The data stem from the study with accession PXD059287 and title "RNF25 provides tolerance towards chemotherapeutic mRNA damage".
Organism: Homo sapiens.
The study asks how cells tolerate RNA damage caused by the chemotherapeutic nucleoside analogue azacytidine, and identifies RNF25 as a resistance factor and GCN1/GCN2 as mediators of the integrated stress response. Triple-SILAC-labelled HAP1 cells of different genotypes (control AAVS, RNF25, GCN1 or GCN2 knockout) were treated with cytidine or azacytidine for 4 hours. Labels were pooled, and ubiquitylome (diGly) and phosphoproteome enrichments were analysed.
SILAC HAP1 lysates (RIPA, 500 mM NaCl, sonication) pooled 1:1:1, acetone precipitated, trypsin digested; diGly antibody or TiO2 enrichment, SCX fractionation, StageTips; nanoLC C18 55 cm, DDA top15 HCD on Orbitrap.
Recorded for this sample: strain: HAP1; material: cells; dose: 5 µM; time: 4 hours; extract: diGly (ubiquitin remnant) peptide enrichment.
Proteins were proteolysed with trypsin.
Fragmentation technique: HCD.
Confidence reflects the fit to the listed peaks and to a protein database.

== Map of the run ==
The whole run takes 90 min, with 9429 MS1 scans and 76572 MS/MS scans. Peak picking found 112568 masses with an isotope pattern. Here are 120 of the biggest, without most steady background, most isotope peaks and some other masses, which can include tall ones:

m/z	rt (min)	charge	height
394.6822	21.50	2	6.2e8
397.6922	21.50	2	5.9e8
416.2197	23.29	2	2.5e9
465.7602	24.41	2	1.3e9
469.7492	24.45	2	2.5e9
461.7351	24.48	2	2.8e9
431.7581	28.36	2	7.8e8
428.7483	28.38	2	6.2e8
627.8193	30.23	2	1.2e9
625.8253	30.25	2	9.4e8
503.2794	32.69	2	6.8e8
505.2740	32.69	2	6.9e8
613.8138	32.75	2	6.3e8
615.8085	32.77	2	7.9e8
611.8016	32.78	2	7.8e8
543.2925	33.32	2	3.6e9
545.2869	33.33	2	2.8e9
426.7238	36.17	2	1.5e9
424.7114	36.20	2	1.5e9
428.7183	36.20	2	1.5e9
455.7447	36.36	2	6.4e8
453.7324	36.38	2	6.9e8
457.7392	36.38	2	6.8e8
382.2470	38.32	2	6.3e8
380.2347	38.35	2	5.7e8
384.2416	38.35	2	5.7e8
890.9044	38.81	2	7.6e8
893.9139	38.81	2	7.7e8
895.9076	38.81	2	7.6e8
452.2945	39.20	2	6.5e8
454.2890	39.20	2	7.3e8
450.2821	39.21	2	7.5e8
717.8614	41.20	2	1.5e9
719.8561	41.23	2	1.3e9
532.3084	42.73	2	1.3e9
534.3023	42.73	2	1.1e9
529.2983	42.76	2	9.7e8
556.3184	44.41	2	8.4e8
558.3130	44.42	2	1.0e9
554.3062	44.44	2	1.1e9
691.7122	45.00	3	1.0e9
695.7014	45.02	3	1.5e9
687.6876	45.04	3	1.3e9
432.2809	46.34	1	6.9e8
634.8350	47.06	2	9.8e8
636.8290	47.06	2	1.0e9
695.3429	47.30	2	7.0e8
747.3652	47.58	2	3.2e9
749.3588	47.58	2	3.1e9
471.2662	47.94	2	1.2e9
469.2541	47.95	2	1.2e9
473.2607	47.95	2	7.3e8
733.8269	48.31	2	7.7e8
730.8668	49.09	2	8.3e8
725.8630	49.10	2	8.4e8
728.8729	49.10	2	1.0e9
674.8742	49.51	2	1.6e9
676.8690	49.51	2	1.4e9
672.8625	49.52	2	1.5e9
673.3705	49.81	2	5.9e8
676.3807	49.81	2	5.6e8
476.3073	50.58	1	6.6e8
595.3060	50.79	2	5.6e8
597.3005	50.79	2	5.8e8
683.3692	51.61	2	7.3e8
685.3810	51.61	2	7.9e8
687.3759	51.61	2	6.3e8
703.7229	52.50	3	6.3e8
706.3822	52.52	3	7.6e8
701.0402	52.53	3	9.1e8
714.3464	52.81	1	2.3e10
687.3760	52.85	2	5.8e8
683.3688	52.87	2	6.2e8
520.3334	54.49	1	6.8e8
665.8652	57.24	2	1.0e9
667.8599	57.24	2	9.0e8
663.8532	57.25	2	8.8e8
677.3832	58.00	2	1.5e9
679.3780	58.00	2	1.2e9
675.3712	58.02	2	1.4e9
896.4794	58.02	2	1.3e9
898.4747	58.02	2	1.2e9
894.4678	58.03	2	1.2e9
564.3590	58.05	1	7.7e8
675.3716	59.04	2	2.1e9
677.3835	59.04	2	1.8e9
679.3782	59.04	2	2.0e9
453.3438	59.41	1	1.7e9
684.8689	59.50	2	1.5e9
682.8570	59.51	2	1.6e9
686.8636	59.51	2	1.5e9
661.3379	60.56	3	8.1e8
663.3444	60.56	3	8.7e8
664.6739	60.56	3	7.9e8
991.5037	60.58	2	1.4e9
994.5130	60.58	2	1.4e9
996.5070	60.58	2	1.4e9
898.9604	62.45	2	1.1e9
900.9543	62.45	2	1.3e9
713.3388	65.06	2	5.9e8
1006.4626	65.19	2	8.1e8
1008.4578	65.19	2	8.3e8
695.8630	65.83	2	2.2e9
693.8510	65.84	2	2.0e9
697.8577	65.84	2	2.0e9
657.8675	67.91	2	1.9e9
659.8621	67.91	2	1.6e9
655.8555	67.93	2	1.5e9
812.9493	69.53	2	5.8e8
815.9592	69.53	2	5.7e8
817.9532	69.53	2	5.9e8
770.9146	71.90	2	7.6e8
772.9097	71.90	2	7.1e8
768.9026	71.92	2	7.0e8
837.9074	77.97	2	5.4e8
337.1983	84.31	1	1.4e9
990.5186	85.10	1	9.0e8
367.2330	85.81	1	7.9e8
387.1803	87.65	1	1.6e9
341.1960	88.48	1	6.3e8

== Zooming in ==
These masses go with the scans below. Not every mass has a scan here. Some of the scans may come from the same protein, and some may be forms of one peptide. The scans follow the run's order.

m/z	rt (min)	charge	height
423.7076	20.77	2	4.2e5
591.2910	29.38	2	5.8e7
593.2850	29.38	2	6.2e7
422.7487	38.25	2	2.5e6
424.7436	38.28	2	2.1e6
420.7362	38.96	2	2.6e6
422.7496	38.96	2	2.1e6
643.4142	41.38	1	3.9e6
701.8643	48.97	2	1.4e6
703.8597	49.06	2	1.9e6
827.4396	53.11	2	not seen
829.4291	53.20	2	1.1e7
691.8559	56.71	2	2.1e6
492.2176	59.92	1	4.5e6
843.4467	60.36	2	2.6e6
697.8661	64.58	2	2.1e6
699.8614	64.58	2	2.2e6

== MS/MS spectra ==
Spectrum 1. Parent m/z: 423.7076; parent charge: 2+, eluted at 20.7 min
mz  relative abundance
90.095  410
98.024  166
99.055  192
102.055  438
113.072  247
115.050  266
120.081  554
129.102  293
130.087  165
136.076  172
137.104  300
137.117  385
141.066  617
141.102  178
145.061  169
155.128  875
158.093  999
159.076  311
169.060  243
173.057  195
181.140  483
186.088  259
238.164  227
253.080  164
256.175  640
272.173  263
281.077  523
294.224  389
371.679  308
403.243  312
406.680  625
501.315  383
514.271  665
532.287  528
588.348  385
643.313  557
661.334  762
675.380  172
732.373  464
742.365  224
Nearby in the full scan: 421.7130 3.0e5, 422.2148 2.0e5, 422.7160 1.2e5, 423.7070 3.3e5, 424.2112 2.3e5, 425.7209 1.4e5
Putative IDs:
  NAEEFTK(+8.01) | 99%
Matched peaks:
158.09 a(2)
155.13 y(1)
661.33 y(5)
514.27 y(4)-H2O
256.18 y(2)
643.31 y(5)-H2O
120.08 imm F
532.29 y(4)
732.37 y(6)
102.06 imm E
137.12 y(1)-H2O
403.24 y(3)
186.09 b(2)
169.06 b(2)-NH3
238.16 y(2)-H2O

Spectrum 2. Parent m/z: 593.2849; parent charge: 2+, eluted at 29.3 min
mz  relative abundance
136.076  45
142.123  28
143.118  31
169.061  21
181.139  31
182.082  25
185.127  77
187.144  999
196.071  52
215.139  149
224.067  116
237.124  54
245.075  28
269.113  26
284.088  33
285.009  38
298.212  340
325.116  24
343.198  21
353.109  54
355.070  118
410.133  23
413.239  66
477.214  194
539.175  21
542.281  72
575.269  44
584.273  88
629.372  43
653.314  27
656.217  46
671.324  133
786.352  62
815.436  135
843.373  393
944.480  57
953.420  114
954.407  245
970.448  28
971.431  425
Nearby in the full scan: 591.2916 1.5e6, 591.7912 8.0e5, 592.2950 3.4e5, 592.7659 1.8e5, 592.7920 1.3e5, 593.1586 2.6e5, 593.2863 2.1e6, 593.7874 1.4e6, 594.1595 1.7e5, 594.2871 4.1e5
Putative IDs:
  TIQGDEEDLR(+10.01) | 99%
Matched peaks:
187.14 a(2)
971.43 y(8)
843.37 y(7)
298.21 y(2)
954.41 y(8)-NH3
477.21 y(8)-H2O^2
215.14 b(2)
671.32 y(5)
953.42 y(8)-H2O
185.13 y(1)
542.28 y(4)
413.24 y(3)
786.35 y(6)
245.08 int DE
653.31 y(5)-H2O
343.20 b(3)

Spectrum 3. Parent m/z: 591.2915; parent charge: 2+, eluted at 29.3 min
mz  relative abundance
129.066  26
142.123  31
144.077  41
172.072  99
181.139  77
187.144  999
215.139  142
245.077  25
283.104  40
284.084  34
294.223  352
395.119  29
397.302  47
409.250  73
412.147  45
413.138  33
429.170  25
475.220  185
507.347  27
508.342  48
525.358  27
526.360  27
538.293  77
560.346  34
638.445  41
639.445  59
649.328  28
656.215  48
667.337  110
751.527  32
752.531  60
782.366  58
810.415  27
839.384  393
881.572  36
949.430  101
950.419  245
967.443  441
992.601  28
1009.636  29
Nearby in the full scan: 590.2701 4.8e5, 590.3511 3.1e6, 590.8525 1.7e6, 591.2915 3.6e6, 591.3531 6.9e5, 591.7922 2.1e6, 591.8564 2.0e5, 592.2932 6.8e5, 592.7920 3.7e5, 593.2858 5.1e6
Against scan 2, the neutral mass is about 3.99 Da lighter. Shared peaks include scan 2's b(2). Moved by the same mass: scan 2's y(1) to 181.14, y(2) to 294.22, y(3) to 409.25, y(4) to 538.29, y(5) to 667.34.
Putative IDs:
  TIQGDEEDLR(+6.02) | 99%
Matched peaks:
187.14 a(2)
967.44 y(8)
839.38 y(7)
294.22 y(2)
950.42 y(8)-NH3
475.22 y(8)-H2O^2
215.14 b(2)
667.34 y(5)
949.43 y(8)-H2O
181.14 y(1)
538.29 y(4)
409.25 y(3)
782.37 y(6)
649.33 y(5)-H2O
245.08 int DE

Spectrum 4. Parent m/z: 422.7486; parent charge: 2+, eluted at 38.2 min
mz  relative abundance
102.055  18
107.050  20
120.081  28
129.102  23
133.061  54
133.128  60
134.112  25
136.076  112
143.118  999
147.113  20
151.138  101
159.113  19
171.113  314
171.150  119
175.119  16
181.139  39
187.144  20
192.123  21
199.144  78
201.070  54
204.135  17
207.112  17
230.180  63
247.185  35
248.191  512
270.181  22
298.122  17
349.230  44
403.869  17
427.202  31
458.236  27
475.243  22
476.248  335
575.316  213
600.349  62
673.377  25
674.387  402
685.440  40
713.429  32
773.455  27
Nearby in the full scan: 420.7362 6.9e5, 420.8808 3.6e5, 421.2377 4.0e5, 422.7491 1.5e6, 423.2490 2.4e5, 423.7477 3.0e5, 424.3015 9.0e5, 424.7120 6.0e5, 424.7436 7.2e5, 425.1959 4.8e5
Putative IDs:
  AVVVC[+125.0477]PK[+4.0251] | 90%
Matched peaks:
143.12 a(2)
248.19 y(2)
674.39 y(5)
476.25 y(3)
171.11 b(2)
575.32 y(4)
171.15 int VV-CO
151.14 y(1)
199.14 int VV
230.18 y(2)-H2O
133.13 y(1)-H2O
427.20 int VVC[+125.0477]
458.24 y(3)-H2O
773.46 y(6)
134.11 y(1)-NH3
270.18 b(3)

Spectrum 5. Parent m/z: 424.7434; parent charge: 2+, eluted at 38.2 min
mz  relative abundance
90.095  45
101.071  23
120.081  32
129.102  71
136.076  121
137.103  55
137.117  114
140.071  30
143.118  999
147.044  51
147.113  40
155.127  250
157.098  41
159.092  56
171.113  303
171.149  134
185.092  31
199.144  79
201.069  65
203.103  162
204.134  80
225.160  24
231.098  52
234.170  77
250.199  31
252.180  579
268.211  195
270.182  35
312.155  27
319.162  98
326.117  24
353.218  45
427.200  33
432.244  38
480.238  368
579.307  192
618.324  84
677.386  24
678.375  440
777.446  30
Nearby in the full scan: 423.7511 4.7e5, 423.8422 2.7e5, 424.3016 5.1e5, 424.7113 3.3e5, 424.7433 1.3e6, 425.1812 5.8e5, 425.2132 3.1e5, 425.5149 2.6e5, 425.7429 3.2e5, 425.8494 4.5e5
Relative to scan 4, this peptide measures about 3.99 Da heavier. The peaks in common include that scan's b(2) and b(3). Moved by the same mass: that scan's y(1) to 155.13, y(2) to 252.18, y(3) to 480.24, y(4) to 579.31, y(5) to 678.38.
Putative IDs:
  AVVVC[+125.0477]PK[+8.0142] | 90%
Matched peaks:
143.12 a(2)
252.18 y(2)
678.38 y(5)
480.24 y(3)
171.11 b(2)
155.13 y(1)
579.31 y(4)
171.15 int VV-CO
137.12 y(1)-H2O
199.14 int VV
234.17 y(2)-H2O
270.18 b(3)
427.20 int VVC[+125.0477]
777.45 y(6)
326.12 int C[+125.0477]P

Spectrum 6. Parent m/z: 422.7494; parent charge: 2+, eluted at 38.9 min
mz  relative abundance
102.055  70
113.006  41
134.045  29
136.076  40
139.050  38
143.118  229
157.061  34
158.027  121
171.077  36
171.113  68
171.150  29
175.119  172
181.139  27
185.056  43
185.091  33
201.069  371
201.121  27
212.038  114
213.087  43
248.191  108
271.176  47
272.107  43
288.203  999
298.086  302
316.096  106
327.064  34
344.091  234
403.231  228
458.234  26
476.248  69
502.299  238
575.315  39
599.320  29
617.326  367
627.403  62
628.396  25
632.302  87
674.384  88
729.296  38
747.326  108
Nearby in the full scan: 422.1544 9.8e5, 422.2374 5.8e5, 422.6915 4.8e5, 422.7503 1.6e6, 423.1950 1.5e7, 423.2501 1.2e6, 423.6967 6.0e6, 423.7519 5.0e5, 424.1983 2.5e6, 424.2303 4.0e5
The same precursor as scan 4. Shared peaks include scan 4's b(2), y(2), y(3), y(4) and y(5).
Putative IDs:
  AVVVC[+125.0477]PK[+4.0251] | 70%
Matched peaks:
143.12 a(2)
248.19 y(2)
674.38 y(5)
476.25 y(3)
171.11 b(2)
575.32 y(4)
458.23 y(3)-H2O

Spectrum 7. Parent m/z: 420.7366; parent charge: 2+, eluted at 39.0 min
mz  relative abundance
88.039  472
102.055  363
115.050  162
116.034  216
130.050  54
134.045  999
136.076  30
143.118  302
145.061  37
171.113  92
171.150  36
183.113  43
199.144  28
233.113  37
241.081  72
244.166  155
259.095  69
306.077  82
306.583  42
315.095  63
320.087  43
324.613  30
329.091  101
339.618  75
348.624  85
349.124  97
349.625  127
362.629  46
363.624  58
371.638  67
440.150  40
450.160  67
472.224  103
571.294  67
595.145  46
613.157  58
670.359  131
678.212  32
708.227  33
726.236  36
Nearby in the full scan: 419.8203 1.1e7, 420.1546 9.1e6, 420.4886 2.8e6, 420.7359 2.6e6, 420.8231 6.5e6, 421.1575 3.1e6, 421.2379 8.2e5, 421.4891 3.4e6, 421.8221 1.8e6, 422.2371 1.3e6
Compared with scan 4, this peptide measures about 4.02 Da lighter. Shared peaks include that scan's b(2). Shifted by that mass: that scan's y(2) to 244.17, y(3) to 472.22, y(4) to 571.29, y(5) to 670.36.
Putative IDs:
  AVVVC[+125.0477]PK | 90%
Matched peaks:
143.12 a(2)
244.17 y(2)
670.36 y(5)
472.22 y(3)
171.11 b(2)
571.29 y(4)

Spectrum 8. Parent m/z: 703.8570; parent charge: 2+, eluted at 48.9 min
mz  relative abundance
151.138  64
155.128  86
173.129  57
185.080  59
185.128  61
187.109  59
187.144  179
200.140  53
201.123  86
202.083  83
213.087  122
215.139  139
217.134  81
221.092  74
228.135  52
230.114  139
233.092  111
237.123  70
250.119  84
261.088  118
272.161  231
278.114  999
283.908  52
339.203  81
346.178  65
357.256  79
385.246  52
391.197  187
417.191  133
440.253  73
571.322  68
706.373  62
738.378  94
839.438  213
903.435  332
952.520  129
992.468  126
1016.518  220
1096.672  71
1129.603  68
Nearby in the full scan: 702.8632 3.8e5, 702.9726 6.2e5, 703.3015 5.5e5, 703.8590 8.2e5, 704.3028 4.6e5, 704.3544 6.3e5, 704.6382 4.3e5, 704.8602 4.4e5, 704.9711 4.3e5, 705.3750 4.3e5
Putative IDs:
  YNILGTNTIM(+15.99)DK(+8.01) | 75%
Matched peaks:
278.11 b(2)
903.44 y(8)
272.16 int LGT
1016.52 y(9)
839.44 y(8)-CH4SO
391.20 b(3)
187.14 int TI-CO
215.14 int TI
417.19 y(3)
952.52 y(9)-CH4SO
261.09 b(2)-NH3
155.13 y(1)
250.12 a(2)
1129.60 y(10)
200.14 int NI-CO
228.14 int NI
385.25 int ILGT

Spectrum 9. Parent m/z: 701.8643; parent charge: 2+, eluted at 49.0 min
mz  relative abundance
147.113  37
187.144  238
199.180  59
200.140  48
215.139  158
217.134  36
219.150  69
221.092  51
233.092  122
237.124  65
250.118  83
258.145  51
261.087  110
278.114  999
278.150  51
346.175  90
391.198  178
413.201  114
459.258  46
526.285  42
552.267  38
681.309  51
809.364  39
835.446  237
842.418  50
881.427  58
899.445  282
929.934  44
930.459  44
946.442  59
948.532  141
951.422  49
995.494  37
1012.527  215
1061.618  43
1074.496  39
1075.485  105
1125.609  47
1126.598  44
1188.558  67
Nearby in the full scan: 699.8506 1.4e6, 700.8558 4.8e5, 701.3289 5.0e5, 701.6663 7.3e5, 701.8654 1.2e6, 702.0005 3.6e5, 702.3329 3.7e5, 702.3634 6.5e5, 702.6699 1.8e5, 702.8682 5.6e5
Putative IDs:
  YNILGTNTIM(+15.99)DK(+4.03) | 99%
Matched peaks:
278.11 b(2)
899.45 y(8)
187.14 int TI-CO
835.45 y(8)-CH4SO
1012.53 y(9)
391.20 b(3)
215.14 int TI
948.53 y(9)-CH4SO
413.20 y(3)
261.09 b(2)-NH3
250.12 a(2)
881.43 y(8)-H2O
842.42 y(7)
1125.61 y(10)
1061.62 y(10)-CH4SO
526.29 y(4)
995.49 y(9)-NH3

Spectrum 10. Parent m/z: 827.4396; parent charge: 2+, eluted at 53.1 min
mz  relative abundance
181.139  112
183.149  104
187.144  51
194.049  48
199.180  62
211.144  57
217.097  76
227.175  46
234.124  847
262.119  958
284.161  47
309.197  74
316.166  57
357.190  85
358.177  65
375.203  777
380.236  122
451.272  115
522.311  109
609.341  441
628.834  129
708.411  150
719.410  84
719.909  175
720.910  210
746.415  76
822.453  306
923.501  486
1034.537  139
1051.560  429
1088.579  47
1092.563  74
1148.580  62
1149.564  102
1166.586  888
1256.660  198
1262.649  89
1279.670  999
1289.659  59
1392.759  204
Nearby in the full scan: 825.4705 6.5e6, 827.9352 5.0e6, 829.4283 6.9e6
Putative IDs:
  NFILDQTNVSAAAQR(+6.02) | 99%
Matched peaks:
1279.67 y(12)
262.12 b(2)
1166.59 y(11)
234.12 a(2)
375.20 b(3)
923.50 y(9)
609.34 y(6)
1051.56 y(10)
822.45 y(8)
1392.76 y(13)
708.41 y(7)
1034.54 y(10)-NH3
380.24 y(3)
451.27 y(4)
181.14 y(1)
522.31 y(5)
1149.56 y(11)-NH3
1262.65 y(12)-NH3
357.19 b(3)-H2O
309.20 y(2)
358.18 b(3)-NH3
1148.58 y(11)-H2O
199.18 int IL-CO
227.18 int IL

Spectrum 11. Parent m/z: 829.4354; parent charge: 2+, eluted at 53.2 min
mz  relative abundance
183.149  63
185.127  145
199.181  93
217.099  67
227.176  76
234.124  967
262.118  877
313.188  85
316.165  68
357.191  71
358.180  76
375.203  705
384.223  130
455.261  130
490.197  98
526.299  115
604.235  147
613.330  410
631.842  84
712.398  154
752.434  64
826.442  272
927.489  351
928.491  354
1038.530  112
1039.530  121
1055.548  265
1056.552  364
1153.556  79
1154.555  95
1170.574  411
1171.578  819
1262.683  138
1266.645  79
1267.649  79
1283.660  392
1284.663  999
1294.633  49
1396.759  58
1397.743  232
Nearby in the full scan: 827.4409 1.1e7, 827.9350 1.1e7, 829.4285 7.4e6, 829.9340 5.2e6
Relative to scan 10, this peptide measures about 3.99 Da heavier. Recurring here: scan 10's b(2) and b(3). Moved by the same mass: that scan's y(1) to 185.13, y(2) to 313.19, y(3) to 384.22, y(4) to 455.26, y(5) to 526.30.
Putative IDs:
  NFILDQTNVSAAAQR(+10.01) | 99%
Matched peaks:
234.12 a(2)
262.12 b(2)
375.20 b(3)
1170.57 y(11)
613.33 y(6)
1283.66 y(12)
928.49 y(9) M+1
927.49 y(9)
826.44 y(8)
1055.55 y(10)
712.40 y(7)
185.13 y(1)
384.22 y(3)
455.26 y(4)
1039.53 y(10)-NH3 M+1
526.30 y(5)
1038.53 y(10)-NH3
1154.56 y(11)-NH3 M+1
199.18 int IL-CO
313.19 y(2)
1153.56 y(11)-NH3
227.18 int IL
358.18 b(3)-NH3
357.19 b(3)-H2O

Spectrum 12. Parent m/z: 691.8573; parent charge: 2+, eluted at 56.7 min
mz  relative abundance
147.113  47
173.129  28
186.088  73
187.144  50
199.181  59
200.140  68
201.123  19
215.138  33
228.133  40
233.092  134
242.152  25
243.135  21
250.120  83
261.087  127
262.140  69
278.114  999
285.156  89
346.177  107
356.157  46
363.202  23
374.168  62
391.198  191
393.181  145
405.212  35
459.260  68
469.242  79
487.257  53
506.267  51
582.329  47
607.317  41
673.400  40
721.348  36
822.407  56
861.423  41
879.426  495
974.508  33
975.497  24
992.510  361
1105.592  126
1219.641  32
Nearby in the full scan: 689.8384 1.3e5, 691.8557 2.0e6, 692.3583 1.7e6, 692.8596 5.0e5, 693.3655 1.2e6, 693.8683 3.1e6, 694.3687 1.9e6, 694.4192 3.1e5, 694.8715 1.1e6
Against scan 9, the neutral mass is about 20.01 Da lighter. Shared peaks include scan 9's b(2) and b(3). Shifted by that mass: scan 9's y(3) to 393.18, y(4) to 506.27, y(7) to 822.41, y(8) to 879.43, y(9) to 992.51.
Putative IDs:
  YNILGTNTIMDK | 99%
Matched peaks:
278.11 b(2)
879.43 y(8)
992.51 y(9)
391.20 b(3)
393.18 y(3)
261.09 b(2)-NH3
1105.59 y(10)
346.18 int TIM
250.12 a(2)
262.14 y(2)
200.14 int NI-CO
374.17 b(3)-NH3
822.41 y(7)
487.26 b(4)-NH3
506.27 y(4)
187.14 int TI-CO
147.11 y(1)
861.42 y(8)-H2O
607.32 y(5)
228.13 int NI
721.35 y(6)
974.51 y(9)-H2O
215.14 int TI
1219.64 y(11)
975.50 y(9)-NH3
363.20 a(3)

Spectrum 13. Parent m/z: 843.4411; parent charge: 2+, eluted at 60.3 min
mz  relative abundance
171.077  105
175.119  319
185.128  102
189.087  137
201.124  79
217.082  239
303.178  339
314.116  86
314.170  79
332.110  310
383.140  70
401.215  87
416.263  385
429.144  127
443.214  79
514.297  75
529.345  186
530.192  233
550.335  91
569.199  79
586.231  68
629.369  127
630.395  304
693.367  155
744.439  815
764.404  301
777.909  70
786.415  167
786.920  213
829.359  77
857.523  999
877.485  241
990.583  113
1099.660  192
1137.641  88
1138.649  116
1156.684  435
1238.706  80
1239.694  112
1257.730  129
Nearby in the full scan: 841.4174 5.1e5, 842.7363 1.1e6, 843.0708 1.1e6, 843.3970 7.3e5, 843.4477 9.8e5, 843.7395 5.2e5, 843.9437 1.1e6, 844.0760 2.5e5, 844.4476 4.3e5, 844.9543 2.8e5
Putative IDs:
  (-17.03)-QMADTGK(+114.04)LNTLLQR | 99%
Matched peaks:
857.52 y(7)
744.44 y(6)
1156.68 y(9)
416.26 y(3)
303.18 y(2)
175.12 y(1)
630.40 y(5)
217.08 int DT
530.19 b(5)
1099.66 y(8)
529.35 y(4)
189.09 int DT-CO
1257.73 y(10)
429.14 b(4)
629.37 y(10)^2
550.34 y(8)^2
401.22 int TGK(+114.04)
314.12 b(3)
569.20 b(6)-H2O
829.36 b(7)
514.30 int TGK(+114.04)L

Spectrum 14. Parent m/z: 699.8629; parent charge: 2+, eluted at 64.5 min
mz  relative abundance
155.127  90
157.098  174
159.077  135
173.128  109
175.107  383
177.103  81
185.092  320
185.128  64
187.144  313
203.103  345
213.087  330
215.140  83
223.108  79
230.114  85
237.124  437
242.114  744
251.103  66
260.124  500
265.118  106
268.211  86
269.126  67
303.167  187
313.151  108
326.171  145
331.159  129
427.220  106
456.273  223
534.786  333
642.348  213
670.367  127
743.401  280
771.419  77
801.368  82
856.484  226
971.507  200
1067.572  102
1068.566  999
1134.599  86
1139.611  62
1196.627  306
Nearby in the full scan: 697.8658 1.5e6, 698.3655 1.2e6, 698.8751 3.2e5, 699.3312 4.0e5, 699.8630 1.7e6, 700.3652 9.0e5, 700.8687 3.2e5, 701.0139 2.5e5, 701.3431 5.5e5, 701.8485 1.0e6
Putative IDs:
  TTGAPDITWGMLK(+8.01) | 99%
Matched peaks:
1068.57 y(9)
242.11 b(3)-H2O
260.12 b(3)
175.11 a(2)
203.10 b(2)
534.79 y(9)^2
213.09 int PD
185.09 b(2)-H2O
187.14 int IT-CO
1196.63 y(11)
743.40 y(6)
856.48 y(7)
456.27 y(4)
642.35 y(5)
971.51 y(8)
303.17 a(4)
326.17 int PDI
159.08 int TG
331.16 b(4)
313.15 b(4)-H2O
427.22 int PDIT
155.13 y(1)
268.21 y(2)
230.11 int TGA
215.14 int IT
1139.61 y(10)

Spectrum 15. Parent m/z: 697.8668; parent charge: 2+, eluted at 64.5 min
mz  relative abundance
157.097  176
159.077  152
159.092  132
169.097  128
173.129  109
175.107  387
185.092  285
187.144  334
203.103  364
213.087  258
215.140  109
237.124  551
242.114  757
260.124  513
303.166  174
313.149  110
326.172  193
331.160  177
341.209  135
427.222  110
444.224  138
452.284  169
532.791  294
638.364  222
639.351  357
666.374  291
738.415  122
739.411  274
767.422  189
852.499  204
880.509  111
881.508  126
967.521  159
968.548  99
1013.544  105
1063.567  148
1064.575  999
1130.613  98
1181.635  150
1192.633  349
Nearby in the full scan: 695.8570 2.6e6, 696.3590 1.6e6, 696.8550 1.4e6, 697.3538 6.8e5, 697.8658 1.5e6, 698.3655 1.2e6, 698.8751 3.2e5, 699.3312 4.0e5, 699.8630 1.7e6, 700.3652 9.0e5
Against scan 14, the neutral mass is about 3.99 Da lighter. Shared peaks include that scan's b(2), b(3) and b(4). Moved by the same mass: scan 14's y(4) to 452.28, y(5) to 638.36, y(6) to 739.41, y(7) to 852.50, y(8) to 967.52.
Putative IDs:
  TTGAPDITWGMLK(+4.03) | 99%
Matched peaks:
1064.58 y(9)
242.11 b(3)-H2O
260.12 b(3)
175.11 a(2)
203.10 b(2)
1192.63 y(11)
187.14 int IT-CO
532.79 y(9)^2
185.09 b(2)-H2O
739.41 y(6)
213.09 int PD
638.36 y(5)
852.50 y(7)
326.17 int PDI
331.16 b(4)
303.17 a(4)
452.28 y(4)
967.52 y(8)
159.08 int TG
159.09 imm W
169.10 int AP
313.15 b(4)-H2O
427.22 int PDIT
215.14 int IT

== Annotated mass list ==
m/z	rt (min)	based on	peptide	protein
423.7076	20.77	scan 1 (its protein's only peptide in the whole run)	NAEEFTK(+8.01)	UBE2L3 (or a close relative) (rests on one peptide)
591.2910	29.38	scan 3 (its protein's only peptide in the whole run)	TIQGDEEDLR(+6.02)	NAPA (rests on one peptide)
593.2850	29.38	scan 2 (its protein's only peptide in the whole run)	TIQGDEEDLR(+10.01)	NAPA (rests on one peptide)
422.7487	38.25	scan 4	AVVVC[+125.0477]PK[+4.0251]	HNRNPU
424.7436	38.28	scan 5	AVVVC[+125.0477]PK[+8.0142]	HNRNPU
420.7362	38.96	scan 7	AVVVC[+125.0477]PK	HNRNPU
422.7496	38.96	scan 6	AVVVC[+125.0477]PK[+4.0251] (uncertain)	HNRNPU, if the peptide is right
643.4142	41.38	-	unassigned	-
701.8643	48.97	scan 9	YNILGTNTIM(+15.99)DK(+4.03)	HNRNPU
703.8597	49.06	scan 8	YNILGTNTIM(+15.99)DK(+8.01) (uncertain)	HNRNPU, if the peptide is right
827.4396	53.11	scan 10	NFILDQTNVSAAAQR(+6.02)	HNRNPU
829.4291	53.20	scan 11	NFILDQTNVSAAAQR(+10.01)	HNRNPU
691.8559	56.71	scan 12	YNILGTNTIMDK	HNRNPU
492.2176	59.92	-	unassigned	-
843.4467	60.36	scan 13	(-17.03)-QMADTGK(+114.04)LNTLLQR	HNRNPU
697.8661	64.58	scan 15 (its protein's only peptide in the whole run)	TTGAPDITWGMLK(+4.03)	PPHLN1 (rests on one peptide)
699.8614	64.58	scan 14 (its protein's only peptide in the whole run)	TTGAPDITWGMLK(+8.01)	PPHLN1 (rests on one peptide)

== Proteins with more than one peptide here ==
- Scans 4, 5, 7, 9, 10, 11, 12 and 13: 4 peptides of Heterogeneous nuclear ribonucleoprotein U (HNRNPU, Q00839). These scans cover residues 525-536, 545-558, 576-590 and 603-609 of its 825 residues. Scans 6 and 8 may belong here too.